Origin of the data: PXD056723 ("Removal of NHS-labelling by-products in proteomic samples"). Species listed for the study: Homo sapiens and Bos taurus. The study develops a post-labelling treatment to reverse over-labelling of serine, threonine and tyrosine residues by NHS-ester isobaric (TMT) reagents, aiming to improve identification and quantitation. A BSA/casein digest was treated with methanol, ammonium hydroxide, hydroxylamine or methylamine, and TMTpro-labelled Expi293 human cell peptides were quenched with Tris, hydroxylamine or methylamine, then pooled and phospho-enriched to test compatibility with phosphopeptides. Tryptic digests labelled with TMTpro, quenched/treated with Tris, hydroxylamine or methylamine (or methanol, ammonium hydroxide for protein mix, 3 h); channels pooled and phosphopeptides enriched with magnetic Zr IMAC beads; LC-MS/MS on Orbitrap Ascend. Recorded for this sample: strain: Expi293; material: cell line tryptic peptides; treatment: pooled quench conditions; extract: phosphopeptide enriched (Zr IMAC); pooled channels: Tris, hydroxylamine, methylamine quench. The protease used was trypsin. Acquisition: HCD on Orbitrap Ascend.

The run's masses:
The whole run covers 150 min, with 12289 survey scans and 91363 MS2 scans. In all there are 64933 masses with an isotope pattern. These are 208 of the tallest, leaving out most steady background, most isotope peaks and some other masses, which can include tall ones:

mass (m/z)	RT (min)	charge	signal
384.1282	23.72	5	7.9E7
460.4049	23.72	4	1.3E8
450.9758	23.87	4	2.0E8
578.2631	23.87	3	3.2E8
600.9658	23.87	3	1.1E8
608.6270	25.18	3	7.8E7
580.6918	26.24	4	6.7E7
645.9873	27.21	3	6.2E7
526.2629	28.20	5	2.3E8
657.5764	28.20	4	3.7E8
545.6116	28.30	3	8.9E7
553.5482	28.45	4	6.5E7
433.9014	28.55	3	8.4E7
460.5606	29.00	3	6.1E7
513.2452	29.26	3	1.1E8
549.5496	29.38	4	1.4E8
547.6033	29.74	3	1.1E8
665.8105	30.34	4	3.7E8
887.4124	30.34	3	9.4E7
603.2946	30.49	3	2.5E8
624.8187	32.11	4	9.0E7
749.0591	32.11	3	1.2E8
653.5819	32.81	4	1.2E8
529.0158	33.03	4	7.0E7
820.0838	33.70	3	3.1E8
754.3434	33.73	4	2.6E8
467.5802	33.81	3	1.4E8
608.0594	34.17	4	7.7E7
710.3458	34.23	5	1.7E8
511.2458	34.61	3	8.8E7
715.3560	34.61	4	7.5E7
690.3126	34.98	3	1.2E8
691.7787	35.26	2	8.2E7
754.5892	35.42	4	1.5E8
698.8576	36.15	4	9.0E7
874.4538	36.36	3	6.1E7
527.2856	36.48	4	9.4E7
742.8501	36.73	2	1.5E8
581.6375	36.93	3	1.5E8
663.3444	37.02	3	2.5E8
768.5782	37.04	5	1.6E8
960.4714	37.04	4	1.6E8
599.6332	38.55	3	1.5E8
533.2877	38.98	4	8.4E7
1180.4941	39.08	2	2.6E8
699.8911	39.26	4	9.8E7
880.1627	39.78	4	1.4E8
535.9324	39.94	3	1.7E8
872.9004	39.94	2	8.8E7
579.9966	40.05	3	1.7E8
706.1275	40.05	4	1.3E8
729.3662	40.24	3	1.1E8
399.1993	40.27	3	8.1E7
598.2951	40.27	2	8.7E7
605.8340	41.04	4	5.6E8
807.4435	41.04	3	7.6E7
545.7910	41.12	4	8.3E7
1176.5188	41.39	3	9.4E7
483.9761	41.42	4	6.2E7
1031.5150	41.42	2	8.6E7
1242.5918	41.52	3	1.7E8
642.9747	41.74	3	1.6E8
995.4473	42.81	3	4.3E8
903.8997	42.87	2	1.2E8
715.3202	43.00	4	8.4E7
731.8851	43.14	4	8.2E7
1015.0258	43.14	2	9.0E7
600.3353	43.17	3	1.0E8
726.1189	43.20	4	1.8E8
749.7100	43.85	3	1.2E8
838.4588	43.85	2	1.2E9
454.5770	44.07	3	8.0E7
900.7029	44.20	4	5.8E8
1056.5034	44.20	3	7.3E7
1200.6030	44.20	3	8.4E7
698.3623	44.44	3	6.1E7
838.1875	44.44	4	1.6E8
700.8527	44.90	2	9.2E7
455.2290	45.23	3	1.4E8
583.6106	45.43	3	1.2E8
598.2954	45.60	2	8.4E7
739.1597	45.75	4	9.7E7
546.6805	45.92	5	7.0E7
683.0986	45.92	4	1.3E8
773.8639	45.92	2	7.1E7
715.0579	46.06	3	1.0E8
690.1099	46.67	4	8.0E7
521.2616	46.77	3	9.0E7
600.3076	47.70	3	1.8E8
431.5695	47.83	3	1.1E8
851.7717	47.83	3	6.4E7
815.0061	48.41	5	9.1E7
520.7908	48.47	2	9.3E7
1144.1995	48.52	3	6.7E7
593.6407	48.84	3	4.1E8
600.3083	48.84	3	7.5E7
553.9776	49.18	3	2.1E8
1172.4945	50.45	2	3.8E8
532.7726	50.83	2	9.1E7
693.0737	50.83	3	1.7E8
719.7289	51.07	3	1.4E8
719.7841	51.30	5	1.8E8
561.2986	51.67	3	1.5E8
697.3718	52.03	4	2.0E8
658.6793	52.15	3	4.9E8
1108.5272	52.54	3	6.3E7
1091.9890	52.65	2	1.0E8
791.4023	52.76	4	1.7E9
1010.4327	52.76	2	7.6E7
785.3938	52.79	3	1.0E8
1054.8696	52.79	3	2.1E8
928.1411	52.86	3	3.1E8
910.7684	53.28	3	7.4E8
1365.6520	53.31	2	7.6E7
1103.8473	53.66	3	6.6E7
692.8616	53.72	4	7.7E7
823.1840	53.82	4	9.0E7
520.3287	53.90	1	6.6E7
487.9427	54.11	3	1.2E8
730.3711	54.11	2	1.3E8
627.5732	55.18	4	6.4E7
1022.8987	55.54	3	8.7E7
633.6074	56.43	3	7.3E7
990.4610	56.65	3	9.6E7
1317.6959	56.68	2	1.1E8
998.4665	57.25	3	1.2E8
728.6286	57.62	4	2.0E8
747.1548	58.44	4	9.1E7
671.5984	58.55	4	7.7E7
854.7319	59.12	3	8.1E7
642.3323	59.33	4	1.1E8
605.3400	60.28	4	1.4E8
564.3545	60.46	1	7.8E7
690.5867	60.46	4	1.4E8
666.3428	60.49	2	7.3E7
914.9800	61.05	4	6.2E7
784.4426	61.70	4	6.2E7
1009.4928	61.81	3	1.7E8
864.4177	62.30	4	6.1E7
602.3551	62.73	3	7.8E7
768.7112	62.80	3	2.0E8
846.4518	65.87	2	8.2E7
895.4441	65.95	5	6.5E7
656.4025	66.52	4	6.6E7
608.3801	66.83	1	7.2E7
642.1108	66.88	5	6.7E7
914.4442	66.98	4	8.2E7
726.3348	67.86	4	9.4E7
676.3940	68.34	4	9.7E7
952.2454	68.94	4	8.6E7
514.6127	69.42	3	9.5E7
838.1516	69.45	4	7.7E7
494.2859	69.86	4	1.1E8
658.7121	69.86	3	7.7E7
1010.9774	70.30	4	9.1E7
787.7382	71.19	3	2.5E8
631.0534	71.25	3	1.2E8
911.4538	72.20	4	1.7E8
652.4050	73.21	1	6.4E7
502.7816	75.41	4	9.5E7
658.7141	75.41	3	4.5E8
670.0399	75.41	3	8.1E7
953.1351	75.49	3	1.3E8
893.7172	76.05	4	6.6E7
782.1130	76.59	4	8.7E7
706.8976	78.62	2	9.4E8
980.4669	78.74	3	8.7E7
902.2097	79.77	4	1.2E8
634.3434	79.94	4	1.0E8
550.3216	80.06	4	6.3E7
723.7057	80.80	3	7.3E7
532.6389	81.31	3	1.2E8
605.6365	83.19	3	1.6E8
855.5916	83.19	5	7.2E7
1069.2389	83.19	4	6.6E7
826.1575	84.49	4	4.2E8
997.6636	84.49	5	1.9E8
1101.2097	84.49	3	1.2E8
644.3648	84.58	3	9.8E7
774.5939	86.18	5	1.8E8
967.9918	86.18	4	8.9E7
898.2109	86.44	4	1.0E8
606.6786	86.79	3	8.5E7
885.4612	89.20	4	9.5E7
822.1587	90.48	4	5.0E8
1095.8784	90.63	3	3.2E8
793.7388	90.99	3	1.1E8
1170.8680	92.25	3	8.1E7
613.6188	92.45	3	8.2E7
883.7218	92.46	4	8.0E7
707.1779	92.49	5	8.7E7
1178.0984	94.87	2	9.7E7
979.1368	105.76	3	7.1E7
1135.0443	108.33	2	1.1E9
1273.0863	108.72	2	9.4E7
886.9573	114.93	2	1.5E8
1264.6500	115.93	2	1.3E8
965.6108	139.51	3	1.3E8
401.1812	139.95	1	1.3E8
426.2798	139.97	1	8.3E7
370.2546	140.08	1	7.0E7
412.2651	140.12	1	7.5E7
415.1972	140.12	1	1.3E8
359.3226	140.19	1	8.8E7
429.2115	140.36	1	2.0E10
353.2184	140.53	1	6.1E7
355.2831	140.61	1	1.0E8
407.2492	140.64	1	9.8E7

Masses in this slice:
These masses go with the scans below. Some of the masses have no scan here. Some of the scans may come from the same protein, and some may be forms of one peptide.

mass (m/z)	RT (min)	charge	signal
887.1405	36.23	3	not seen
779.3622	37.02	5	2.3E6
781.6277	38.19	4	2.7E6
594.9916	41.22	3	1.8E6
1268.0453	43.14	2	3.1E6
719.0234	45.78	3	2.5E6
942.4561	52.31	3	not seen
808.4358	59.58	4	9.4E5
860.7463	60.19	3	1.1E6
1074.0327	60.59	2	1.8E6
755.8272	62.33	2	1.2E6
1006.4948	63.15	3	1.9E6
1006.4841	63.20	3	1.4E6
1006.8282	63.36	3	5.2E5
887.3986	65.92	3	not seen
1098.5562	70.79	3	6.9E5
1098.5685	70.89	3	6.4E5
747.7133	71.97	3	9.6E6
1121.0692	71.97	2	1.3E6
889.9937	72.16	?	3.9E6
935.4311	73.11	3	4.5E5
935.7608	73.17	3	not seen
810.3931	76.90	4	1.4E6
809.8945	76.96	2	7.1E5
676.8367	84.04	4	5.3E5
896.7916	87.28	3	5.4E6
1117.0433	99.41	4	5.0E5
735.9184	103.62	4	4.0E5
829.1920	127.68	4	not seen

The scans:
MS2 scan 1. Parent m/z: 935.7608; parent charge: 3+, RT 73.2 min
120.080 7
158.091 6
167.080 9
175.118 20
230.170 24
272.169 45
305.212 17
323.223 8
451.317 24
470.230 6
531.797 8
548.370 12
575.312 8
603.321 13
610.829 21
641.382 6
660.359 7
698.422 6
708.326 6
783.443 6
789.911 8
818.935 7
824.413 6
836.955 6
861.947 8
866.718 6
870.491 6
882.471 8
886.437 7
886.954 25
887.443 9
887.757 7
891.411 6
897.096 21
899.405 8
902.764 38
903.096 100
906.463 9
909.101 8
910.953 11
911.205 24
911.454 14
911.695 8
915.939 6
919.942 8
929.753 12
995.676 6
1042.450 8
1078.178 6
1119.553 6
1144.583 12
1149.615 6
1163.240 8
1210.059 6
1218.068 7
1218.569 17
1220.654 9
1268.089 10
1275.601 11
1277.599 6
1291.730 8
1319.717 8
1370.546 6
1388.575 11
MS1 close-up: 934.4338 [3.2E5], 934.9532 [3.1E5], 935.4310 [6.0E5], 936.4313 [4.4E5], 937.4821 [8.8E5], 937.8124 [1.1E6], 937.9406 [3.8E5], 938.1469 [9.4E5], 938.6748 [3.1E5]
Assignment: [+304.2071]-LREVMESAVGNSSGSGQNEES[+79.9663]PR picked at isotope +1
Probability: 0.80
Not ruled out: [+304.2071]-LREVMESAVGN[+0.9840]SSGSGQNEES[+79.9663]PR - 0.10
From: F-box only protein 28 (FBXO28, Q9NVF7)
Assignments (top candidate):
ion	m/z
y1-17	158.091
y1	175.118
y2	272.169
intact tag	305.212
y4-98	470.230
b6^2	531.797
b7^2	575.312
b8^2	610.829
b9^2	660.359
b13-17^2	824.413
prec-98^3	902.764
prec-98^3+i	903.096
prec-17^3	929.753
y10-98	1042.450
b7	1149.615
b21-98^2	1218.068
b21-98^2+i	1218.569
b8	1220.654
a9	1291.730
b9	1319.717

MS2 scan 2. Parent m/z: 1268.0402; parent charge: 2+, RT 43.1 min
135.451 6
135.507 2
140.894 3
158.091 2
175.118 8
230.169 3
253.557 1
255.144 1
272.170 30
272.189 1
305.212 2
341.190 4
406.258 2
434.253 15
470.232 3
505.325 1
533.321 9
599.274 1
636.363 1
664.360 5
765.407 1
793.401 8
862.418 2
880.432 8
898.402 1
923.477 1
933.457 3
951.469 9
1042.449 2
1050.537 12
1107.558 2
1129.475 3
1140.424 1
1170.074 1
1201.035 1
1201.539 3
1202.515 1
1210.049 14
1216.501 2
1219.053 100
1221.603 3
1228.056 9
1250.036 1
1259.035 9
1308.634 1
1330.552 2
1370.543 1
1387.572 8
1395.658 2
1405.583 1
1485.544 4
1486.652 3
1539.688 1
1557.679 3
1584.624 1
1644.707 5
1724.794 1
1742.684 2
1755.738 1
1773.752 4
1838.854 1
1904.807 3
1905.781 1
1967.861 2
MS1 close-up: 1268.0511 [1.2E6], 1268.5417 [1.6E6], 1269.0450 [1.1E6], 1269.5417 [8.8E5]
Assignment: [+304.2071]-EVMESAVGNSSGSGQNEES[+79.9663]PR
Probability: 0.99
From: F-box only protein 28 (FBXO28, Q9NVF7)
Assignments:
ion	m/z
y1-17	158.091
y1	175.118
y2-17	255.144
y2	272.170
intact tag	305.212
y3-98	341.190
a1	406.258
b1	434.253
y4-98	470.232
a2	505.325
b2	533.321
y5-98	599.274
a3	636.363
b3	664.360
a4	765.407
b4	793.401
b5-18	862.418
b5	880.432
y8-98	898.402
a6	923.477
b6-18	933.457
b6	951.469
y10-98	1042.449
b7	1050.537
b8	1107.558
y11-98	1129.475
y10	1140.424
y12-98	1216.501
prec-98^2	1219.053
b9	1221.603
prec-18^2	1259.035
b10	1308.634
y13-98	1330.552
y14-98	1387.572
b11	1395.658
y14	1485.544
y15-98	1486.652
y16-98	1557.679
y15	1584.624
y17-98	1644.707
b15	1724.794
y17	1742.684
y18-98	1773.752
b17	1967.861

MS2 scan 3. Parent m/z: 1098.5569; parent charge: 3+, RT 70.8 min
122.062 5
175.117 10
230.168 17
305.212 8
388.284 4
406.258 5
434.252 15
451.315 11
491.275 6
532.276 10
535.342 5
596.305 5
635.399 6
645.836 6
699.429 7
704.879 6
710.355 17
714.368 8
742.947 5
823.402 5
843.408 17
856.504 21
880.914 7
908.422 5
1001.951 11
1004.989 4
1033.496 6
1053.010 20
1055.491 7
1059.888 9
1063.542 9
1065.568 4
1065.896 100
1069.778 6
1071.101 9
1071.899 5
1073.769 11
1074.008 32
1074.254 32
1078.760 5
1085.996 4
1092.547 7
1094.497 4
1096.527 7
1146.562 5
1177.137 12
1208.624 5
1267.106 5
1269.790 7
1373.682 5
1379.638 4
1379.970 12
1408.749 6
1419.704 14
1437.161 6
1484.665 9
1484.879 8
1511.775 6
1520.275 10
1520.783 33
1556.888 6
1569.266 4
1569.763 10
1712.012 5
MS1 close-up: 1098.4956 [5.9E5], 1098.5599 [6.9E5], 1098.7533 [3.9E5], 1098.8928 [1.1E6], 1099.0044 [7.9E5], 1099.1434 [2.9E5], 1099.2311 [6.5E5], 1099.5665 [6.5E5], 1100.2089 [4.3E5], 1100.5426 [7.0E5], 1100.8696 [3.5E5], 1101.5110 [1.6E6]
Assignment: [+304.2071]-EGPGS[+79.9663]EPDSQVDGGLSGASLGEK[+304.2071]K[+304.2071]
Probability: 0.90
From: Protein PRRC2B (PRRC2B, Q5JSZ5)
Assignments:
ion	m/z
intact tag	305.212
a1	406.258
b1	434.252
y1	451.315
b2	491.275
y4^2	535.342
y6^2	635.399
y8^2	699.429
b5-98	714.368
y9^2	742.947
b6-98	843.408
y12^2	856.504
b8-98	1055.491
prec-98^3	1065.896
y16^2	1071.101
prec-18^3	1092.547
y18^2	1177.137
y6	1269.790
b12-98	1484.665
y9	1484.879
y12	1712.012

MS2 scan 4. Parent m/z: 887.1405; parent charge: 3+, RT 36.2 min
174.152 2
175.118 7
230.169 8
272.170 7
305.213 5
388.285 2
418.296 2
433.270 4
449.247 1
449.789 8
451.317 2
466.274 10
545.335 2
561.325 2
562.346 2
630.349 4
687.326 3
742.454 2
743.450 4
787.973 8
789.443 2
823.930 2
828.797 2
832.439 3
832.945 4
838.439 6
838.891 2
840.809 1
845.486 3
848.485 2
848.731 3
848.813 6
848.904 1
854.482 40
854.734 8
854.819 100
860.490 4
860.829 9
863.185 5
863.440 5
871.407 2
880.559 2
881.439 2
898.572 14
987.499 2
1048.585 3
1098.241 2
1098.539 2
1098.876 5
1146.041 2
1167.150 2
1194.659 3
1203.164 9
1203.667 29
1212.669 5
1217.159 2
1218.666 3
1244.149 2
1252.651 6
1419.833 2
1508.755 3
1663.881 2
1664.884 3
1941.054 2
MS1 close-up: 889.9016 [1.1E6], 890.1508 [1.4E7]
Assignment: [+304.2071]-QQS[+79.9663]IEDK[+304.2071]EDK[+304.2071]PPPR
Probability: 0.99
From: Protein PRRC2B (PRRC2B, Q5JSZ5)
Assignments:
ion	m/z
y1	175.118
y2	272.170
intact tag	305.213
b1	433.270
y4-17	449.247
y5^2	449.789
y4	466.274
b2	561.325
b3-98	630.349
y8^2	787.973
b9-98^2	832.439
b9-98^2+i	832.945
y9^2	845.486
prec-98^3	854.482
prec-98^3+i	854.819
y5	898.572
b6-98	987.499
b10-98^2	1048.585
b9-98	1663.881
b9-98+i	1664.884

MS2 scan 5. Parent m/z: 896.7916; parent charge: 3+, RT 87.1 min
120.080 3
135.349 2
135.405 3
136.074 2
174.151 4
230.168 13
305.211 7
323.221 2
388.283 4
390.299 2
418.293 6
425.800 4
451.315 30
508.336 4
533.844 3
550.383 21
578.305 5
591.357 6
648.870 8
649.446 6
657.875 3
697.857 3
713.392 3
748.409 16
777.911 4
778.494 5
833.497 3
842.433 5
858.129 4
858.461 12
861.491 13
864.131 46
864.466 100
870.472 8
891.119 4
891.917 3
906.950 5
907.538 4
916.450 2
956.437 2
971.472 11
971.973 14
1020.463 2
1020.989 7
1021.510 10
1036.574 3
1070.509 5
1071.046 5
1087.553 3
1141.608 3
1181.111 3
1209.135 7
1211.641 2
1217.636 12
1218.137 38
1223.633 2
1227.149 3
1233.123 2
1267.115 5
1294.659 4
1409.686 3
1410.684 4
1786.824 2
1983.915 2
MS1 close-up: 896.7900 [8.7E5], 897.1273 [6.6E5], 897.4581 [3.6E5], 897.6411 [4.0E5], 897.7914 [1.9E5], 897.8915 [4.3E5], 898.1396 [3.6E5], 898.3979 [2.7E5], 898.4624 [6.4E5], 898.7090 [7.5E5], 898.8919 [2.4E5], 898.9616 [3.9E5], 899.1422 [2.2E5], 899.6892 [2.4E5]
Assignment: [+304.2071]-LK[+304.2071]FS[+79.9663]DDEEEEEVVK[+304.2071]
Probability: 0.99
From: Protein PRRC2B (PRRC2B, Q5JSZ5)
Assignments:
ion	m/z
F immonium	120.080
intact tag	305.211
a1	390.299
b1	418.293
b2^2	425.800
y1	451.315
b4-98^2	533.844
y2	550.383
b5-98^2	591.357
b6-98^2	648.870
y3	649.446
b6^2	697.857
b7-98^2	713.392
b8-98^2	777.911
y4	778.494
b9-98^2	842.433
prec-98^3	864.131
prec-98^3+i	864.466
prec-17^3	891.119
b10-98^2	906.950
y5	907.538
b11-98^2	971.472
b11-98^2+i	971.973
b11^2	1020.463
y6	1036.574
y8	1294.659
y9	1409.686
y9+i	1410.684

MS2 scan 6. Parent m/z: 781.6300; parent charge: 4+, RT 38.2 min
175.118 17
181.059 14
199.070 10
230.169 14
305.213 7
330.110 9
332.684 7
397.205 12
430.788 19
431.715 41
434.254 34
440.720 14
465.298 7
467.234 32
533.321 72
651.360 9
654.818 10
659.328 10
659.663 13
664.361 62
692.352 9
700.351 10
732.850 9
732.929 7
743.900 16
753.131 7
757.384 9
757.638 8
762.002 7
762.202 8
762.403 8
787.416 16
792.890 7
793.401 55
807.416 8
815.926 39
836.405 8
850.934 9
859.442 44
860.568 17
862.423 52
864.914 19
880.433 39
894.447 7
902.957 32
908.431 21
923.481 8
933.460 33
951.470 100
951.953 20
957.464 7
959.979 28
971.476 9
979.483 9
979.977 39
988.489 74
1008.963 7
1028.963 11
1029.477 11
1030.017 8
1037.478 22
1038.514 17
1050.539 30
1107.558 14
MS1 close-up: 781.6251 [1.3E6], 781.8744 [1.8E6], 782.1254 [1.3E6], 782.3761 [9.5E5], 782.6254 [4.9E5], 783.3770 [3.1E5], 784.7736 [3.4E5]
Relative to scan 2, the neutral mass is about 588.43 Da heavier. The peaks in common include scan 2's b2, b3, b4, b5, b6, b7, b8 and y1.
Assignment: [+304.2071]-EVMESAVGNSSGSGQNEES[+79.9663]PRK[+304.2071]R
Probability: 0.99
From: F-box only protein 28 (FBXO28, Q9NVF7)
Assignments:
ion	m/z
y1	175.118
intact tag	305.213
y4^2	430.788
b1	434.254
y5-98^2	465.298
y8^3	467.234
b2	533.321
y8-98^2	651.360
b3	664.361
y8^2	700.351
y10-98^2	743.900
y11-98^2	787.416
y10^2	792.890
b4	793.401
y12-98^2	815.926
y11^2	836.405
y13-98^2	859.442
y4	860.568
b5-18	862.423
y12^2	864.914
b5	880.433
y14-98^2	902.957
y13^2	908.431
a6	923.481
b6-18	933.460
b6	951.470
y14^2	951.953
y15-98^2	959.979
y16-98^2	988.489
y15^2	1008.963
y16-17^2	1028.963
y16^2	1037.478
b7	1050.539
b8	1107.558

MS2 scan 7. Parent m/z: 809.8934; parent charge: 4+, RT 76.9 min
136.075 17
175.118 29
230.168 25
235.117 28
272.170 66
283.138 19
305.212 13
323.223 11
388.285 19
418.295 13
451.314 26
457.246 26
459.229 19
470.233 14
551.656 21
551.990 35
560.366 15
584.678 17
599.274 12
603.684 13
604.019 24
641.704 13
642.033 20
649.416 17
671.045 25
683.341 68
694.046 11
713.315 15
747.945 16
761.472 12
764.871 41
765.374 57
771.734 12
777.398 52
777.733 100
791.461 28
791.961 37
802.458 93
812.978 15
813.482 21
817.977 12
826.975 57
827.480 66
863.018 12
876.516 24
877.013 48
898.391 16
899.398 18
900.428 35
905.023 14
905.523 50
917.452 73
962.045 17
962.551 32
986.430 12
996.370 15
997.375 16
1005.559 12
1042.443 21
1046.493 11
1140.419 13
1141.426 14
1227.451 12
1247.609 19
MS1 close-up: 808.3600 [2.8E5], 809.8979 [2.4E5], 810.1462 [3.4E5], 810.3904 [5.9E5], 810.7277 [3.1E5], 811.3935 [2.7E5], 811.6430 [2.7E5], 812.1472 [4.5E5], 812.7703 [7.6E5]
Against scan 2, this peptide measures about 701.48 Da heavier. Shared peaks include scan 2's y1, y2 and y10.
Assignment: [+304.2071]-K[+304.2071]LREVMESAVGNSSGSGQNEES[+79.9663]PR
Probability: 0.99
From: F-box only protein 28 (FBXO28, Q9NVF7)
Assignments:
ion	m/z
y1	175.118
y2	272.170
intact tag	305.212
y4-98	470.233
b9^3	551.656
b9^3+i	551.990
b10^3	584.678
y5-98	599.274
b11^3	603.684
b11^3+i	604.019
b12^3	641.704
b12^3+i	642.033
y6-98	713.315
b7^2	747.945
b8^2	791.461
b8^2+i	791.961
b9-18^2	817.977
b9^2	826.975
b9^2+i	827.480
b10^2	876.516
b10^2+i	877.013
y8-98	898.391
b11^2	905.023
b12^2	962.045
b12^2+i	962.551
y8	996.370
y8+i	997.375
b13^2	1005.559
y10-98	1042.443
y10	1140.419
y10+i	1141.426
y11	1227.451

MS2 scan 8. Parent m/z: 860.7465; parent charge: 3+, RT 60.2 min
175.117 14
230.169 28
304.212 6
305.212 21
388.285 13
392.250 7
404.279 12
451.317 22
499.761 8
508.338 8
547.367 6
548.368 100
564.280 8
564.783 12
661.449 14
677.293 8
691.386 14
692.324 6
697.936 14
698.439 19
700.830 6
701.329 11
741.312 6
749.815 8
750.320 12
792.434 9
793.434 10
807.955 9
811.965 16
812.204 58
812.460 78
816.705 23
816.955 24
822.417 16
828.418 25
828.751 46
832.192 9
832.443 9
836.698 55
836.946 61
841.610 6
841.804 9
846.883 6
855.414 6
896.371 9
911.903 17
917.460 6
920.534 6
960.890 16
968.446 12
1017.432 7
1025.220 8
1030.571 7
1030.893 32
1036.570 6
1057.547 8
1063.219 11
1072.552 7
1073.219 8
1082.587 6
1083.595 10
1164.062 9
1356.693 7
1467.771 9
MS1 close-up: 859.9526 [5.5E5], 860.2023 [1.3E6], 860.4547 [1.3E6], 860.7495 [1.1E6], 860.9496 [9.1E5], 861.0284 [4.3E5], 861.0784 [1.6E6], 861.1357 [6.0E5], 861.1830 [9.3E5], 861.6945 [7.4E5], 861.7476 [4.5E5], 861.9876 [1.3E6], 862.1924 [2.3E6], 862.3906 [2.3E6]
Assignment: [+304.2071]-VASETHS[+79.9663]EGSEYEELPK[+304.2071]
Probability: 0.95
From: Protein PRRC2B (PRRC2B, Q5JSZ5)
Assignments:
ion	m/z
intact tag	305.212
b1	404.279
y1	451.317
b7-98^2	499.761
y2	548.368
b8-98^2	564.280
y3	661.449
b4	691.386
b11-98^2	700.830
b11^2	749.815
b11^2+i	750.320
b5	792.434
b13-98^2	846.883
y6	1082.587

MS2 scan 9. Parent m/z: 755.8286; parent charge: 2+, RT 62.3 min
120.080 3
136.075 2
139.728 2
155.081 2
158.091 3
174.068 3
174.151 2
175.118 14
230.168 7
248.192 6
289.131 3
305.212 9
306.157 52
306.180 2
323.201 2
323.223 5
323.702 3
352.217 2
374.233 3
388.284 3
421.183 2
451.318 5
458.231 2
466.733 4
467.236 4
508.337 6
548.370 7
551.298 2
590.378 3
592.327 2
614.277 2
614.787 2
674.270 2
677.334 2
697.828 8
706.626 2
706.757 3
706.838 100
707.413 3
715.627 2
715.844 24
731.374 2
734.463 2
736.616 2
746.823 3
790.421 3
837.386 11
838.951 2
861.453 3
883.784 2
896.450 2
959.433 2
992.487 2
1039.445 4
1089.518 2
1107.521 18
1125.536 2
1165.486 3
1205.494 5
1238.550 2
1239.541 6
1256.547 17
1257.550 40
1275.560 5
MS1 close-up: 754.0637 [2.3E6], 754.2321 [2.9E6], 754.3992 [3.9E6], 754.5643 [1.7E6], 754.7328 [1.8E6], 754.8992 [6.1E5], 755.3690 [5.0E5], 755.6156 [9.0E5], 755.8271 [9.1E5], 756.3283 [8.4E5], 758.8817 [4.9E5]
Assignment: [+304.2071]-S[+79.9663]SDTLAMDMR
Probability: 0.98
From: Protein PRRC2B (PRRC2B, Q5JSZ5)
Assignments:
ion	m/z
y1-17	158.091
y1	175.118
y2-17	289.131
intact tag	305.212
y2	306.157
y3	421.183
b3	674.270
b4-98	677.334
prec-98^2	706.838
prec-18^2	746.823
b5-98	790.421
y7	837.386
b6-98	861.453
b6	959.433
b7-98	992.487
y9	1039.445
b8-98	1107.521
b8	1205.494
b9-98	1238.550

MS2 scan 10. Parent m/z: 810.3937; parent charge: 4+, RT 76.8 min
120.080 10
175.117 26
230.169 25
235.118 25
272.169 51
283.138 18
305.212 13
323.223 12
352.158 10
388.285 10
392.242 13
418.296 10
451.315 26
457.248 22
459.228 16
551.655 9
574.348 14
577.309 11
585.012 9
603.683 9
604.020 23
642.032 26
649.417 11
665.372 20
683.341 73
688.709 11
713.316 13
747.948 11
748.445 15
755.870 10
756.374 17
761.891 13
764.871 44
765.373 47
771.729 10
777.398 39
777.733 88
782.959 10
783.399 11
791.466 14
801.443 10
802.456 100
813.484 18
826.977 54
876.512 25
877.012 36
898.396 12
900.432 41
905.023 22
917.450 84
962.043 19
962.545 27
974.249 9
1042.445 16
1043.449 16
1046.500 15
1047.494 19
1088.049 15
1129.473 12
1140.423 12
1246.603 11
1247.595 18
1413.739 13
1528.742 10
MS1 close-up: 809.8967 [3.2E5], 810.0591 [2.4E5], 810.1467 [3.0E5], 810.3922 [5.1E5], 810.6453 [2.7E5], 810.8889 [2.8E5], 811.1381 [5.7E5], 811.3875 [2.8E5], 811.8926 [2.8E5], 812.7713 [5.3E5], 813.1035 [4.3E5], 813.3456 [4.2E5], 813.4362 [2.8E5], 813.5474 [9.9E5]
Assignment: [+304.2071]-K[+304.2071]LREVMESAVGNSSGSGQNEES[+79.9663]PR picked at isotope +2
Probability: 0.90
Not ruled out: [+304.2071]-K[+304.2071]LREVMESAVGN[+0.9840]SSGSGQNEES[+79.9663]PR picked at isotope +1 - 0.10
From: F-box only protein 28 (FBXO28, Q9NVF7)
Assignments (top candidate):
ion	m/z
y1	175.117
y2	272.169
intact tag	305.212
b9^3	551.655
b11^3	603.683
b11^3+i	604.020
y6-98	713.316
b7^2	747.948
b7^2+i	748.445
b8^2	791.466
b9^2	826.977
b10^2	876.512
b10^2+i	877.012
y8-98	898.396
b11^2	905.023
b12^2	962.043
b12^2+i	962.545
y10-98	1042.445
y10-98+i	1043.449
y11-98	1129.473
y10	1140.423

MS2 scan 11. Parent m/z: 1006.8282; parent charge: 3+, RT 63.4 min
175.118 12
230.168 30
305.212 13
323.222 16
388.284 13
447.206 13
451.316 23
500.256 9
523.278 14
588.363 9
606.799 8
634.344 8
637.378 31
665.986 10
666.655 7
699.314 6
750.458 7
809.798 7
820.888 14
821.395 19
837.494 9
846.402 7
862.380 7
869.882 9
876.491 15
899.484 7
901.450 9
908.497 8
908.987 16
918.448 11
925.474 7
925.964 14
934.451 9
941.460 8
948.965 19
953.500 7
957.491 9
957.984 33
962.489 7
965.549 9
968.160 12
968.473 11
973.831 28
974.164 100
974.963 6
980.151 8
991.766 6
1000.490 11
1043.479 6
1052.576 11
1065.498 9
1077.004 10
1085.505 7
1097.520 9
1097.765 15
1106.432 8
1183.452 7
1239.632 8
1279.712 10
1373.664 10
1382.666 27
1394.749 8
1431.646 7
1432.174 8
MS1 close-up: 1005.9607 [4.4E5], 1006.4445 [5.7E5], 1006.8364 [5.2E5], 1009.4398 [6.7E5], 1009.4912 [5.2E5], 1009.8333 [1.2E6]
Assignment: [+304.2071]-REGPGS[+79.9663]EPDSQVDGGLSGASLGEK[+304.2071] picked at isotope +1
Probability: 0.50
Not ruled out: [+304.2071]-REGPGSEPDS[+79.9663]QVDGGLSGASLGEK[+304.2071] picked at isotope +1 - 0.40
From: Protein PRRC2B (PRRC2B, Q5JSZ5)
Assignments (top candidate):
ion	m/z
intact tag	305.212
y1	451.316
b7-98^2	500.256
y3	637.378
y4	750.458
b13-98^2	820.888
b13-98^2+i	821.395
y5	837.494
b13^2	869.882
b16-98^2	934.451
y7	965.549
prec-98^3	973.831
prec-98^3+i	974.164
prec-18^3	1000.490
y8	1052.576
b20-98^2	1085.505
y11	1279.712
y12	1394.749

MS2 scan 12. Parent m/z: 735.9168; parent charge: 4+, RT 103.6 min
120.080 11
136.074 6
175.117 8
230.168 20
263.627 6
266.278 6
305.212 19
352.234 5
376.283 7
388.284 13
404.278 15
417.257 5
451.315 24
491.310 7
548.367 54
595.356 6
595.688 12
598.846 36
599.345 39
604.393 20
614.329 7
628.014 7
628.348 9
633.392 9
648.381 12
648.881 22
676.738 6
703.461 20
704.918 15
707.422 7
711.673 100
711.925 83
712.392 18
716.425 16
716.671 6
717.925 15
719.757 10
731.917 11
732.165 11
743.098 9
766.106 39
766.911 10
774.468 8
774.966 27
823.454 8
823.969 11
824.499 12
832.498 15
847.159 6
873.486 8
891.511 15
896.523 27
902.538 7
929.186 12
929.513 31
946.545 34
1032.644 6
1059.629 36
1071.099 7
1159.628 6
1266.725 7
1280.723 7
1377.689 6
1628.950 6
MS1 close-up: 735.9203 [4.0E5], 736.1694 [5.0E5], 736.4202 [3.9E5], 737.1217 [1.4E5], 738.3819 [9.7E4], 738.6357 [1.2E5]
Assignment: [+304.2071]-VSLVENIHVLGK[+304.2071]EQAS[+79.9663]PK[+304.2071]
Probability: 0.99
From: Breast cancer type 2 susceptibility protein (BRCA2, P51587)
Assignments:
ion	m/z
intact tag	305.212
a1	376.283
b1	404.278
y1	451.315
b2	491.310
y2	548.367
b8^2	598.846
b8^2+i	599.345
b3	604.393
y11^3	628.014
y11^3+i	628.348
b12^3	633.392
b9^2	648.381
b4	703.461
b10^2	704.918
y8-98^2	717.925
y8^2	766.911
y9-98^2	774.468
y9^2	823.454
b5	832.498
b6-17	929.513
b6	946.545
b7	1059.629

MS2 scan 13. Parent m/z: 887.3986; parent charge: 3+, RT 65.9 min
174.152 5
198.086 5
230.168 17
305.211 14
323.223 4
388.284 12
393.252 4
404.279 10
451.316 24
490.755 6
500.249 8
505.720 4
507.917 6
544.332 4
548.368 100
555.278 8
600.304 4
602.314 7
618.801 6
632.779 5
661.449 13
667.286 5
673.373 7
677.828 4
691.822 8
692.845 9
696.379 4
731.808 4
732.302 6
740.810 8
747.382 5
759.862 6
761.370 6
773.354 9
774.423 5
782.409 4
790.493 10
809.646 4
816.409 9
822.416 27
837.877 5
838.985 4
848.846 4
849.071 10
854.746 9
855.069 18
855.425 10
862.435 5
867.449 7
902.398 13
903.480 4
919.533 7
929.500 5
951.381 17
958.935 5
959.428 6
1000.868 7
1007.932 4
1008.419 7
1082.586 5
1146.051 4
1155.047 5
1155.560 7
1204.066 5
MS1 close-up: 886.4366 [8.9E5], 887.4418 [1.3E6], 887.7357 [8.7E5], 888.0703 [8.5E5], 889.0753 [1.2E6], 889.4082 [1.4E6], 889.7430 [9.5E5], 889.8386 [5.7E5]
Relative to scan 8, the neutral mass is about 79.96 Da heavier. Recurring here: scan 8's b1, y1, y2, y3 and y6.
Assignment: [+304.2071]-VAS[+79.9663]ETHS[+79.9663]EGSEYEELPK[+304.2071]
Probability: 0.75
Not ruled out: [+304.2071]-VAS[+79.9663]ETHSEGS[+79.9663]EYEELPK[+304.2071] - 0.05; [+304.2071]-VASETHS[+79.9663]EGS[+79.9663]EYEELPK[+304.2071] - 0.05; [+304.2071]-VASET[+79.9663]HS[+79.9663]EGSEYEELPK[+304.2071] - 0.05
From: Protein PRRC2B (PRRC2B, Q5JSZ5)
Assignments (top candidate):
ion	m/z
intact tag	305.211
b1	404.279
y1	451.316
b3-98	544.332
y2	548.368
b9-98^2	632.779
y3	661.449
b4-98	673.373
b11-98^2	740.810
b5-98	774.423
y4	790.493
prec-98^3	854.746
y5	919.533
b14-98^2	951.381
b15-98^2	1007.932
y6	1082.586

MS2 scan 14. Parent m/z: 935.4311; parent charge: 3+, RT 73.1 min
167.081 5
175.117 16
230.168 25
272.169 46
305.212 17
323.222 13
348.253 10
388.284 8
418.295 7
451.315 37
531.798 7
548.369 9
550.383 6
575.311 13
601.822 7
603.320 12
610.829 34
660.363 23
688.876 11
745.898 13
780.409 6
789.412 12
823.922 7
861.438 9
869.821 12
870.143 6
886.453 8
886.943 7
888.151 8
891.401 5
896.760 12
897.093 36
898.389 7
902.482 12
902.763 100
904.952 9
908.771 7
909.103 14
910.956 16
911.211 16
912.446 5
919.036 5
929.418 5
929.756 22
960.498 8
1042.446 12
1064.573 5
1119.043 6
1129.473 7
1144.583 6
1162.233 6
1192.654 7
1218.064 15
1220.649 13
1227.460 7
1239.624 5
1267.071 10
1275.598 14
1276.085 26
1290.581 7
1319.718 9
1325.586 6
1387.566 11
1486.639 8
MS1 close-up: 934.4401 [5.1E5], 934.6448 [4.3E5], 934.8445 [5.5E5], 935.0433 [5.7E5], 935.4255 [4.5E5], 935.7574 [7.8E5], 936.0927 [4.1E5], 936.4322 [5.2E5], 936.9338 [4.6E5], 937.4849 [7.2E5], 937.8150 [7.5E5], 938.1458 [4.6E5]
Relative to scan 2, the neutral mass is about 269.21 Da heavier. The peaks in common include that scan's y1 and y2. Moved by the same mass: scan 2's b6 to 1220.649 (b8 here), b7 to 1319.718 (b9 here).
Assignment: [+304.2071]-LREVMESAVGNSSGSGQNEES[+79.9663]PR
Probability: 0.99
From: F-box only protein 28 (FBXO28, Q9NVF7)
Assignments:
ion	m/z
y1	175.117
y2	272.169
intact tag	305.212
b1	418.295
b6^2	531.798
b7^2	575.311
b8-18^2	601.822
b8^2	610.829
b9^2	660.363
b10^2	688.876
b11^2	745.898
b12-18^2	780.409
b12^2	789.412
b13-18^2	823.922
b14^2	861.438
y8-98	898.389
prec-98^3	902.763
b15^2	904.952
prec-18^3	929.418
prec-17^3	929.756
y10-98	1042.446
b19^2	1119.043
y11-98	1129.473
a8	1192.654
b21-98^2	1218.064
b8	1220.649
y11	1227.460
b9	1319.718
y14-98	1387.566
y15-98	1486.639

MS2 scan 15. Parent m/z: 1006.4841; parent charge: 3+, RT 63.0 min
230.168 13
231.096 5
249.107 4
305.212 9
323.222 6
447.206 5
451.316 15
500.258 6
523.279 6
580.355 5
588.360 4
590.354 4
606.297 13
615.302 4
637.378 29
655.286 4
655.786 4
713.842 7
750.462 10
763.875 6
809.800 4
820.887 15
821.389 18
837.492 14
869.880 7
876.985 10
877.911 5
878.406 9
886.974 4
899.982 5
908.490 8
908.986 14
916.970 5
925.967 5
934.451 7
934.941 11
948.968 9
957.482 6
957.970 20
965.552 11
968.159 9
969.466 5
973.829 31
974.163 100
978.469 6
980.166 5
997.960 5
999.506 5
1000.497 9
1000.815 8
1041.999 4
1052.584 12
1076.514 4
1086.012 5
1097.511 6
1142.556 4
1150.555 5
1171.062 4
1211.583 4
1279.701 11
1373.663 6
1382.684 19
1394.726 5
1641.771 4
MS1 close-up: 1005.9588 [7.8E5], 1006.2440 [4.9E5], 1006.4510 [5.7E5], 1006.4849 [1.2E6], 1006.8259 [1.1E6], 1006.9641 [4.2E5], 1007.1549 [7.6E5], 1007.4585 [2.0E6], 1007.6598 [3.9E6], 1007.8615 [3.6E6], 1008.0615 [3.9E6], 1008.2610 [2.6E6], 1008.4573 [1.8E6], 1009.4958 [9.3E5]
Assignment: [+304.2071]-REGPGS[+79.9663]EPDSQVDGGLSGASLGEK[+304.2071]
Probability: 0.98
From: Protein PRRC2B (PRRC2B, Q5JSZ5)
Assignments:
ion	m/z
intact tag	305.212
y1	451.316
b7-98^2	500.258
y2	580.355
b2	590.354
b9-98^2	606.297
y3	637.378
b9^2	655.286
b9^2+i	655.786
b11-98^2	713.842
y4	750.462
b13-98^2	820.887
b13-98^2+i	821.389
y5	837.492
b13^2	869.880
b15-98^2	877.911
b15-98^2+i	878.406
b16-98^2	934.451
y7	965.552
prec-98^3	973.829
prec-98^3+i	974.163
b7-98	999.506
prec-17^3	1000.815
b19-98^2	1041.999
y8	1052.584
b9-98	1211.583
y11	1279.701
y12	1394.726

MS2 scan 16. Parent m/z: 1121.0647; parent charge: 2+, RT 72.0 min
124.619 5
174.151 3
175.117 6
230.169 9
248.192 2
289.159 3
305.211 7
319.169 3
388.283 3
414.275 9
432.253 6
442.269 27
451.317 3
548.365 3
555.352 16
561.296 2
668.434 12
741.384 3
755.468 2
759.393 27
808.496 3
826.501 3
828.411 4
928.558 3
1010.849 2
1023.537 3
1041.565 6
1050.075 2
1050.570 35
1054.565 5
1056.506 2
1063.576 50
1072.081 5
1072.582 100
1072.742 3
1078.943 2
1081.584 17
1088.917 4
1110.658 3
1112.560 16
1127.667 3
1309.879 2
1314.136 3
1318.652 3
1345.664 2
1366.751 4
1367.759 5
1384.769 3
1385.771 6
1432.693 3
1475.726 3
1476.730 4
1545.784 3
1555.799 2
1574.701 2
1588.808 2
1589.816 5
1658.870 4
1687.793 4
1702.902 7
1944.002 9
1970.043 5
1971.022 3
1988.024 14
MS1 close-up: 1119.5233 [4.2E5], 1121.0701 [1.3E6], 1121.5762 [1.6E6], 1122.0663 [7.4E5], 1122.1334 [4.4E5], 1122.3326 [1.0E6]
Assignment: [+304.2071]-HIISATSLSTS[+79.9663]PTELGSR
Probability: 0.95
From: Protein PRRC2B (PRRC2B, Q5JSZ5)
Assignments:
ion	m/z
y1	175.117
intact tag	305.211
y3	319.169
a1	414.275
y4	432.253
b1	442.269
b2	555.352
y5	561.296
b3	668.434
y7-18	741.384
b4	755.468
y7	759.393
b5-18	808.496
b5	826.501
y8-98	828.411
prec-98^2	1072.081
prec-17^2	1112.560
b8	1127.667
b11-98	1384.769
y15-98	1475.726
y15-98+i	1476.730
y16-98	1588.808

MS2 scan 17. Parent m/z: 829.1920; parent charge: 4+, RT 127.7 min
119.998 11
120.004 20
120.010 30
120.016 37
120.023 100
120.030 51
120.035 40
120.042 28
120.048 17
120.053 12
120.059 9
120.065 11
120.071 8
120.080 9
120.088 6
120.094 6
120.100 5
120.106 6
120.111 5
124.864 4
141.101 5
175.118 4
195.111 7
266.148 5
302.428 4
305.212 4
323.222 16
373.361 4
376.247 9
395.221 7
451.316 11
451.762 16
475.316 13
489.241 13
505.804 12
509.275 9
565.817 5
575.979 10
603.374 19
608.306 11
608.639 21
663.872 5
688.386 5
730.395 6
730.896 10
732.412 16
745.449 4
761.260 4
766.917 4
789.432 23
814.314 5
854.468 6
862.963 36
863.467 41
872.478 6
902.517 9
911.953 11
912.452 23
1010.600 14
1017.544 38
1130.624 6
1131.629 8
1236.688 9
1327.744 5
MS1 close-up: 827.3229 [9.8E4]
Assignment: no peptide assigned

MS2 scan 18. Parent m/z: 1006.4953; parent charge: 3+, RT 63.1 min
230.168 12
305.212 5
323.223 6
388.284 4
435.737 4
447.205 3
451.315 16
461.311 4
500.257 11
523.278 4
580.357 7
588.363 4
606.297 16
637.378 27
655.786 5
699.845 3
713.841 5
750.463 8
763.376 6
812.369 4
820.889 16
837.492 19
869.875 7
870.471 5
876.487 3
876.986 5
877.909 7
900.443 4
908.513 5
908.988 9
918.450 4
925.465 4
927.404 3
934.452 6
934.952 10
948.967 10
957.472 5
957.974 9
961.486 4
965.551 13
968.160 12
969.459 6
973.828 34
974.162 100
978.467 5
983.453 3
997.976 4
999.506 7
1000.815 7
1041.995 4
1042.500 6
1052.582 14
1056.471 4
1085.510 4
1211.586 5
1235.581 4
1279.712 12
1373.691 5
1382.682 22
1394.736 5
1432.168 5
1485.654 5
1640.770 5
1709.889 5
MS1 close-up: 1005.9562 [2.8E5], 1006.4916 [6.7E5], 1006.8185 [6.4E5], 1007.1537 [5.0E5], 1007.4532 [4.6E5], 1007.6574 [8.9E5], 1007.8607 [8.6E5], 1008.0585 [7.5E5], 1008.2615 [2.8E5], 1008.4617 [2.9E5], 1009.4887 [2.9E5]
Same precursor as scan 15 and at about the same time. The peaks in common include that scan's y2, y3, y4, y5, y7, y8, y11 and y12.
Assignment: [+304.2071]-REGPGS[+79.9663]EPDSQVDGGLSGASLGEK[+304.2071]
Probability: 0.99
From: Protein PRRC2B (PRRC2B, Q5JSZ5)
Assignments:
ion	m/z
intact tag	305.212
b6-98^2	435.737
y1	451.315
b1	461.311
b7-98^2	500.257
y2	580.357
b9-98^2	606.297
y3	637.378
b11-98^2	713.841
y4	750.463
b12-98^2	763.376
b12^2	812.369
b13-98^2	820.889
y5	837.492
b13^2	869.875
b6-98	870.471
b15-98^2	877.909
b16-98^2	934.452
b16-98^2+i	934.952
y7	965.551
prec-98^3	973.828
prec-98^3+i	974.162
b7-98	999.506
prec-17^3	1000.815
b19-98^2	1041.995
b19-98^2+i	1042.500
y8	1052.582
b20-98^2	1085.510
b9-98	1211.586
y11	1279.712
y12	1394.736
b13-98	1640.770

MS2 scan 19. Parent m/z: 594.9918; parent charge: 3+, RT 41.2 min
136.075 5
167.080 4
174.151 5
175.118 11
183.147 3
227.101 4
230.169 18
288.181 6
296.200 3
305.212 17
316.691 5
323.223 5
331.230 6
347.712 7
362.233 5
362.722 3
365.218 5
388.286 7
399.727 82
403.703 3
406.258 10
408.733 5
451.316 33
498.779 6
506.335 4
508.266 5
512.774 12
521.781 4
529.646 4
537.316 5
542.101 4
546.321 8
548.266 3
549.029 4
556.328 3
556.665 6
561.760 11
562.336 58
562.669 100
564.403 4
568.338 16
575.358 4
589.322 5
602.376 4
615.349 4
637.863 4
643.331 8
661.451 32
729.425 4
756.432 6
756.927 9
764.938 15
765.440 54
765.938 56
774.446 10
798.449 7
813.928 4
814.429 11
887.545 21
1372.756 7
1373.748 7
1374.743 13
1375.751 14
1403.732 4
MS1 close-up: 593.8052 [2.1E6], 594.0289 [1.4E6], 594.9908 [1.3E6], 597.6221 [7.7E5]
Assignment: [+304.2071]-NRGPS[+79.9663]PEPLK[+304.2071]
Probability: 0.99
From: Centromere protein I (CENPI, Q92674)
Assignments:
ion	m/z
b2^2	288.181
intact tag	305.212
b3^2	316.691
y3^2	331.230
b4^2	365.218
b5-98^2	399.727
y1	451.316
b7-98^2	512.774
b7^2	561.760
prec-98^3	562.336
prec-98^3+i	562.669
y2	564.403
b2	575.358
prec-17^3	589.322
b3-17	615.349
y3	661.451
b4	729.425
b5-98	798.449
y5	887.545

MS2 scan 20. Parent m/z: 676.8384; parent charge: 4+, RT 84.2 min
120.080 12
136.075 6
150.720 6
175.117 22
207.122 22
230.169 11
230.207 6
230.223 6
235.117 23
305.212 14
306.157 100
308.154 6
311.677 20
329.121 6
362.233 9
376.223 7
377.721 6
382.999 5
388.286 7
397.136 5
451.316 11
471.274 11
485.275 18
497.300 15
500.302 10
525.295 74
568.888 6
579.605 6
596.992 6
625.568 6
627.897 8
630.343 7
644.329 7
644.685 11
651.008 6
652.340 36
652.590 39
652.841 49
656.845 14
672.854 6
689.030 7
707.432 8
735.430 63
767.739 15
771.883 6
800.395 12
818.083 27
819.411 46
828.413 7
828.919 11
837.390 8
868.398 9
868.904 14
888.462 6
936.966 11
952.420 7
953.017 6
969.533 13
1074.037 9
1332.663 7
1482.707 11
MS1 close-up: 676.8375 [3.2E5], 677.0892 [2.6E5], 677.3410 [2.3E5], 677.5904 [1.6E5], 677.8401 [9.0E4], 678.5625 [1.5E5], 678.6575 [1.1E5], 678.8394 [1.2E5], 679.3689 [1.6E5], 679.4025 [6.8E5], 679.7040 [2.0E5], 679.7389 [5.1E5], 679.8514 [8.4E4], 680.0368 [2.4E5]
Compared with scan 9, the neutral mass is about 1193.68 Da heavier. Recurring here: that scan's y1, y2 and y7.
Assignment: [+304.2071]-GYPLPHPK[+304.2071]SS[+79.9663]DTLAMDMR
Probability: 0.60
Not ruled out: [+304.2071]-GYPLPHPK[+304.2071]S[+79.9663]SDTLAMDMR - 0.35
From: Protein PRRC2B (PRRC2B, Q5JSZ5)
Assignments (top candidate):
ion	m/z
Y immonium	136.075
y1	175.117
int. PH-28	207.122
int. PH	235.117
intact tag	305.212
y2	306.157
b1	362.233
b6^2	485.275
a2	497.300
b8^3	500.302
b2	525.295
prec-98^4	652.340
prec-98^4+i	652.590
prec-98^4+2i	652.841
a4	707.432
b4	735.430
b16^3	800.395
y12-98^2	819.411
y7	837.390
y12^2	868.398
y12^2+i	868.904
y8	952.420
b6	969.533

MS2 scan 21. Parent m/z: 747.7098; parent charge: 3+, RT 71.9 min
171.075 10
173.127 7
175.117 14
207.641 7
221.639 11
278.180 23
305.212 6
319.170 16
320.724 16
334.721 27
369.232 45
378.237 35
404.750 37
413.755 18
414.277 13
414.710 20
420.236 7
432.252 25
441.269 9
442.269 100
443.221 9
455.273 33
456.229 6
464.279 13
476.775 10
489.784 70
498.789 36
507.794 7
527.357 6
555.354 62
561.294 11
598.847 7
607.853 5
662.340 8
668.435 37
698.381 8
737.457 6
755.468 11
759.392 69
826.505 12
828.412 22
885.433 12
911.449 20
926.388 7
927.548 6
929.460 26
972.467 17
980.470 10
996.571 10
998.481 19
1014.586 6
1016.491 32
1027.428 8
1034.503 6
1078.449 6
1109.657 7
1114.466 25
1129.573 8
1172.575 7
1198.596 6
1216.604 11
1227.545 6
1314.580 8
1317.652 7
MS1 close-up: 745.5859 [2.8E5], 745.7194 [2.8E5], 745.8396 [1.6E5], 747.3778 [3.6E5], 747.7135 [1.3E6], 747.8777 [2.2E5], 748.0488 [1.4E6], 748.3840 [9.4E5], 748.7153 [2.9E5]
The same neutral mass as scan 16, in a different charge state and at about the same time. The peaks in common include that scan's b3, b4, b5, y1, y3, y4, y5 and y7.
Assignment: [+304.2071]-HIISATSLSTS[+79.9663]PTELGSR
Probability: 0.99
From: Protein PRRC2B (PRRC2B, Q5JSZ5)
Assignments:
ion	m/z
y1	175.117
b1^2	221.639
b2^2	278.180
intact tag	305.212
y3	319.170
b3^2	334.721
b4-18^2	369.232
b4^2	378.237
b5-18^2	404.750
b5^2	413.755
a1	414.277
y8-98^2	414.710
y4	432.252
b1	442.269
b6-18^2	455.273
b6^2	464.279
b7-18^2	498.789
b7^2	507.794
a2	527.357
b2	555.354
y5	561.294
b9-18^2	598.847
b9^2	607.853
y6	662.340
b3	668.435
b4-18	737.457
b4	755.468
y7	759.392
b5	826.505
y8-98	828.412
y8	926.388
b6	927.548
y9-98	929.460
b7-18	996.571
b7	1014.586
y10-98	1016.491
y9	1027.428
b8-18	1109.657
y10	1114.466
y11-98	1129.573
y12-98	1216.604
y11	1227.545
y12	1314.580
y13-98	1317.652

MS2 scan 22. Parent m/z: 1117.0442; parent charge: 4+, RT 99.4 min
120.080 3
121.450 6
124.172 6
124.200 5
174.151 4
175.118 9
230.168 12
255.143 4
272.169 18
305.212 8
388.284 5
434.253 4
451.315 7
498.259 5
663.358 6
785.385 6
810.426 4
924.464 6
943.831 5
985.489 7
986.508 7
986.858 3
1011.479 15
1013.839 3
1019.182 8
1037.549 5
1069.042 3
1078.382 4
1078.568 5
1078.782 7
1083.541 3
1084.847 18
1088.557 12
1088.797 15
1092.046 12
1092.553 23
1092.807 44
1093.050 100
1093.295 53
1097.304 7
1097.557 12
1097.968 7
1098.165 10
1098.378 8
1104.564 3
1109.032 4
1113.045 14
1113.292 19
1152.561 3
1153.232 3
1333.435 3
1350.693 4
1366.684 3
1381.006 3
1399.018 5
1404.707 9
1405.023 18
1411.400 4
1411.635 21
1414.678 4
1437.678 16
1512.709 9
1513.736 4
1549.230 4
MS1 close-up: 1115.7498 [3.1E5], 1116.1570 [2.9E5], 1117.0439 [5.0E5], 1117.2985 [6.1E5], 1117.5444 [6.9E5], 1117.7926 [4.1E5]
Assignment: [+304.2071]-EGTAFNISSWDK[+304.2071]NGS[+79.9663]PNK[+304.2071]QPSSEPEWTPEPR
Probability: 0.80
Not ruled out: [+304.2071]-EGTAFNISS[+79.9663]WDK[+304.2071]NGSPNK[+304.2071]QPSSEPEWTPEPR - 0.05; [+304.2071]-EGTAFNIS[+79.9663]SWDK[+304.2071]NGSPNK[+304.2071]QPSSEPEWTPEPR - 0.05
From: Protein PRRC2B (PRRC2B, Q5JSZ5)
Assignments (top candidate):
ion	m/z
F immonium	120.080
y1	175.118
y2-17	255.143
y2	272.169
intact tag	305.212
b1	434.253
y4	498.259
b4	663.358
y6	785.385
b5	810.426
b6	924.464
y14^2	986.508
y8	1011.479
b7	1037.549
y16-17^2	1083.541
y16^2	1092.046
prec-98^4	1092.553
prec-98^4+i	1092.807
b15-98^2	1093.050
y12	1411.635
b11	1512.709

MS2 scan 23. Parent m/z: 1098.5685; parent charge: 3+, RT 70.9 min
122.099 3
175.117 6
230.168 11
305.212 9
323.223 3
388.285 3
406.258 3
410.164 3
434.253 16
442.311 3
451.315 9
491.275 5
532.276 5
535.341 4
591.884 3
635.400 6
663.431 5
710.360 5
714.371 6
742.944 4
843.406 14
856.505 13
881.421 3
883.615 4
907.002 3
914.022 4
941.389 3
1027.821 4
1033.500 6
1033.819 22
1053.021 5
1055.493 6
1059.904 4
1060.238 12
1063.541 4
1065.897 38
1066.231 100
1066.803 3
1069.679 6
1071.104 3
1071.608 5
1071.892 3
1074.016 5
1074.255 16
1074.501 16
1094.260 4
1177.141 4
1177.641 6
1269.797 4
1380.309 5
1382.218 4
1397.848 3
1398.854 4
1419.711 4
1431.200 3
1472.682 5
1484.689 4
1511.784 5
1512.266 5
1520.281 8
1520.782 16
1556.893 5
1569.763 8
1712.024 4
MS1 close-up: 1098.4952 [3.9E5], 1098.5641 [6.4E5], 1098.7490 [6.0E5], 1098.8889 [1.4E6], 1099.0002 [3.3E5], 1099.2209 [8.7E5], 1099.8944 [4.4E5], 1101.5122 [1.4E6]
The same precursor as scan 3 and at about the same time. Shared peaks include scan 3's y4^2, y6, y6^2, y9^2, y12, y12^2, y16^2 and y18^2.
Assignment: [+304.2071]-EGPGS[+79.9663]EPDSQVDGGLSGASLGEK[+304.2071]K[+304.2071]
Probability: 0.90
From: Protein PRRC2B (PRRC2B, Q5JSZ5)
Assignments:
ion	m/z
intact tag	305.212
a1	406.258
b1	434.253
y2^2	442.311
y1	451.315
b2	491.275
y4^2	535.341
y5^2	591.884
y6^2	635.400
b5-98	714.371
y9^2	742.944
b6-98	843.406
y12^2	856.505
y2	883.615
y13^2	914.022
b6	941.389
b8-98	1055.493
prec-98^3	1065.897
prec-98^3+i	1066.231
y4	1069.679
y16^2	1071.104
y16^2+i	1071.608
y18^2	1177.141
y18^2+i	1177.641
y6	1269.797
y8	1397.848
y8+i	1398.854
y12	1712.024

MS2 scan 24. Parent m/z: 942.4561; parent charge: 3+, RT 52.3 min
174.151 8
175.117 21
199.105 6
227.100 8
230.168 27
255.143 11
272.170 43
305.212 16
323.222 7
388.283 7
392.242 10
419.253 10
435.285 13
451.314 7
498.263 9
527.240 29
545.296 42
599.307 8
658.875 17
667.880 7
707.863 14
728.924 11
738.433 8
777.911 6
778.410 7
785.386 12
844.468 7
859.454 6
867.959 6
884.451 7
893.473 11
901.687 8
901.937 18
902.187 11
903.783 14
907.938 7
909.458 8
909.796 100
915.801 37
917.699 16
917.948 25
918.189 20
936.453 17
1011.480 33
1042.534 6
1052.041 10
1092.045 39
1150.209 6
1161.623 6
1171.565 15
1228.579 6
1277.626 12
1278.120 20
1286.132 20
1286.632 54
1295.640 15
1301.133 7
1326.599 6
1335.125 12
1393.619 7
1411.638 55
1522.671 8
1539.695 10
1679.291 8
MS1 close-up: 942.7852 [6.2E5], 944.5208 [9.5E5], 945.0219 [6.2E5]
Assignment: [+304.2071]-NGS[+79.9663]PNK[+304.2071]QPSSEPEWTPEPR
Probability: 0.99
From: Protein PRRC2B (PRRC2B, Q5JSZ5)
Assignments:
ion	m/z
y1	175.117
int. TP	199.105
int. EP	227.100
y2-17	255.143
y2	272.170
intact tag	305.212
b1	419.253
y4	498.263
b3-98	545.296
y5	599.307
b7-98^2	658.875
b7^2	707.863
y6	785.386
b11^2	907.938
prec-98^3	909.796
prec-18^3	936.453
y8	1011.480
y16^2	1092.045
y12-18	1393.619
y12	1411.638
y13-17	1522.671
y13	1539.695

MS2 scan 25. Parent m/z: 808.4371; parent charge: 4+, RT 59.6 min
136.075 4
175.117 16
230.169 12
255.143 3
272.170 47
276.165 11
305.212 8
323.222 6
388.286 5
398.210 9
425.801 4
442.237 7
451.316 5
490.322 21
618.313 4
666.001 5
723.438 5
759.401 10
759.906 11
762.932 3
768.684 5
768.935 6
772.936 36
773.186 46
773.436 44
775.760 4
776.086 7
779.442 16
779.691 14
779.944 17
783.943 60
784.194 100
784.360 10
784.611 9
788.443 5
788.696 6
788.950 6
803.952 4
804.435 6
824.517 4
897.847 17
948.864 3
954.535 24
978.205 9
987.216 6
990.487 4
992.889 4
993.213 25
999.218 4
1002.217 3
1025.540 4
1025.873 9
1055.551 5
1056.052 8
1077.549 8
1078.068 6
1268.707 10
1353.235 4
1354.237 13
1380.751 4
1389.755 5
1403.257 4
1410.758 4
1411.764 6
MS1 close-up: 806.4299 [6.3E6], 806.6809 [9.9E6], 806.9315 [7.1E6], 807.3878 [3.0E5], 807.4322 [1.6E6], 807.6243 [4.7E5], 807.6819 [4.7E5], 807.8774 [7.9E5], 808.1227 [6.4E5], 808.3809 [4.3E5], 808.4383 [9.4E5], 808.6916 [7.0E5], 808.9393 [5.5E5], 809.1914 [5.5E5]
Assignment: [+304.2071]-K[+304.2071]LEPGGFGEK[+304.2071]PVRPGGGDTS[+79.9663]PR
Probability: 0.55
Not ruled out: none of these - 0.45
From: Protein PRRC2B (PRRC2B, Q5JSZ5), if the peptide is right
Assignments:
ion	m/z
y1	175.117
y2-17	255.143
y2	272.170
intact tag	305.212
b2^2	425.801
y4-98	442.237
b3^2	490.322
prec-98^4	783.943
prec-98^4+i	784.194
b18^3	897.847

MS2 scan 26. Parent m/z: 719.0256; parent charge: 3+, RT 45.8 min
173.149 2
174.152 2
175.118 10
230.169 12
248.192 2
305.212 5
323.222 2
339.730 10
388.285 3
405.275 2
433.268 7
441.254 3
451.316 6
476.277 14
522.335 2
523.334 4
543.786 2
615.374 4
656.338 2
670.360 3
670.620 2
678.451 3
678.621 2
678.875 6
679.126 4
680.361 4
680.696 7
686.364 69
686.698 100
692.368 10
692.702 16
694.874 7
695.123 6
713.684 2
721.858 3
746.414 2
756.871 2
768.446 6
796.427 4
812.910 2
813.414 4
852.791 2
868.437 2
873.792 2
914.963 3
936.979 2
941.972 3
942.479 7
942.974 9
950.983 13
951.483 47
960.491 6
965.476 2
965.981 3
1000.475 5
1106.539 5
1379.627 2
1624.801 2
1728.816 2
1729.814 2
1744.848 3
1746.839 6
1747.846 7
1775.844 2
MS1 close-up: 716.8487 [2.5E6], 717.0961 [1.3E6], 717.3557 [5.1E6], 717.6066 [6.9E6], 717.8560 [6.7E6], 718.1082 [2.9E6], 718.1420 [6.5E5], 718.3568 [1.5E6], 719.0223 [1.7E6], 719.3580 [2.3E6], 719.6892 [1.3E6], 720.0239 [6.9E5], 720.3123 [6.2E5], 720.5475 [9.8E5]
Assignment: [+304.2071]-QLS[+79.9663]MSSADSADAK[+304.2071]R
Probability: 0.90
From: Protein PRRC2B (PRRC2B, Q5JSZ5)
Assignments:
ion	m/z
y1	175.118
intact tag	305.212
y3^2	339.730
a1	405.275
b1	433.268
y6^2	476.277
b3-98	615.374
y10^2	656.338
y3	678.451
prec-98^3	686.364
prec-98^3+i	686.698
y11^2	721.858
b4-98	746.414
y13-98^2	812.910
y13-98^2+i	813.414
b8-98	1106.539
b11-98	1379.627
y13-98	1624.801

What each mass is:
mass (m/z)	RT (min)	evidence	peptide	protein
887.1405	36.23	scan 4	[+304.2071]-QQS[+79.9663]IEDK[+304.2071]EDK[+304.2071]PPPR	PRRC2B
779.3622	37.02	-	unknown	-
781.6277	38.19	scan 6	[+304.2071]-EVMESAVGNSSGSGQNEES[+79.9663]PRK[+304.2071]R	FBXO28
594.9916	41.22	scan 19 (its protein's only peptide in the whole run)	[+304.2071]-NRGPS[+79.9663]PEPLK[+304.2071]	CENPI (rests on one peptide)
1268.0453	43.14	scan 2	[+304.2071]-EVMESAVGNSSGSGQNEES[+79.9663]PR	FBXO28
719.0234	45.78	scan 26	[+304.2071]-QLS[+79.9663]MSSADSADAK[+304.2071]R	PRRC2B
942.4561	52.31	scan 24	[+304.2071]-NGS[+79.9663]PNK[+304.2071]QPSSEPEWTPEPR	PRRC2B
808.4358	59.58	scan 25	[+304.2071]-K[+304.2071]LEPGGFGEK[+304.2071]PVRPGGGDTS[+79.9663]PR (uncertain)	PRRC2B, if the peptide is right
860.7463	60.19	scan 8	[+304.2071]-VASETHS[+79.9663]EGSEYEELPK[+304.2071]	PRRC2B
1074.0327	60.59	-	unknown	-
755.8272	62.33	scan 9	[+304.2071]-S[+79.9663]SDTLAMDMR	PRRC2B
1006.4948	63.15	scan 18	[+304.2071]-REGPGS[+79.9663]EPDSQVDGGLSGASLGEK[+304.2071]	PRRC2B
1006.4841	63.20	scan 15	[+304.2071]-REGPGS[+79.9663]EPDSQVDGGLSGASLGEK[+304.2071]	PRRC2B
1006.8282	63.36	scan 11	[+304.2071]-REGPGS[+79.9663]EPDSQVDGGLSGASLGEK[+304.2071] picked at isotope +1 (site uncertain)	PRRC2B
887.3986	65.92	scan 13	[+304.2071]-VAS[+79.9663]ETHS[+79.9663]EGSEYEELPK[+304.2071] (site uncertain)	PRRC2B
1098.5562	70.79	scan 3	[+304.2071]-EGPGS[+79.9663]EPDSQVDGGLSGASLGEK[+304.2071]K[+304.2071]	PRRC2B
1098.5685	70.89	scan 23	[+304.2071]-EGPGS[+79.9663]EPDSQVDGGLSGASLGEK[+304.2071]K[+304.2071]	PRRC2B
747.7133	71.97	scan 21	[+304.2071]-HIISATSLSTS[+79.9663]PTELGSR	PRRC2B
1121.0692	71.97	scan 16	[+304.2071]-HIISATSLSTS[+79.9663]PTELGSR	PRRC2B
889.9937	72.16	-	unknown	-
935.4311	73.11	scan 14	[+304.2071]-LREVMESAVGNSSGSGQNEES[+79.9663]PR	FBXO28
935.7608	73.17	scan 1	[+304.2071]-LREVMESAVGNSSGSGQNEES[+79.9663]PR picked at isotope +1 (uncertain)	FBXO28
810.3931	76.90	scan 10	[+304.2071]-K[+304.2071]LREVMESAVGNSSGSGQNEES[+79.9663]PR picked at isotope +2	FBXO28
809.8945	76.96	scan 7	[+304.2071]-K[+304.2071]LREVMESAVGNSSGSGQNEES[+79.9663]PR	FBXO28
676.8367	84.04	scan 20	[+304.2071]-GYPLPHPK[+304.2071]SS[+79.9663]DTLAMDMR (site uncertain)	PRRC2B
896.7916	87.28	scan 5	[+304.2071]-LK[+304.2071]FS[+79.9663]DDEEEEEVVK[+304.2071]	PRRC2B
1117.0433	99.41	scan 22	[+304.2071]-EGTAFNISSWDK[+304.2071]NGS[+79.9663]PNK[+304.2071]QPSSEPEWTPEPR (site uncertain)	PRRC2B
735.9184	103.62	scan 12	[+304.2071]-VSLVENIHVLGK[+304.2071]EQAS[+79.9663]PK[+304.2071]	BRCA2
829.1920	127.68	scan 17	unknown	-

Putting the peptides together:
- Scans 1, 2, 6, 7, 10 and 14: 4 peptides of F-box only protein 28 (FBXO28, Q9NVF7). These scans cover residues 323-348 of its 368 residues.
- Scans 3, 4, 5, 8, 9, 11, 13, 15, 16, 18, 20, 21, 22, 23, 24 and 26: 11 peptides of Protein PRRC2B (PRRC2B, Q5JSZ5). These scans cover residues 216-233, 385-398, 414-427, 478-491, 756-773, 893-923, 1130-1146 and 1390-1414 of its 2229 residues. Scan 25 may belong here too.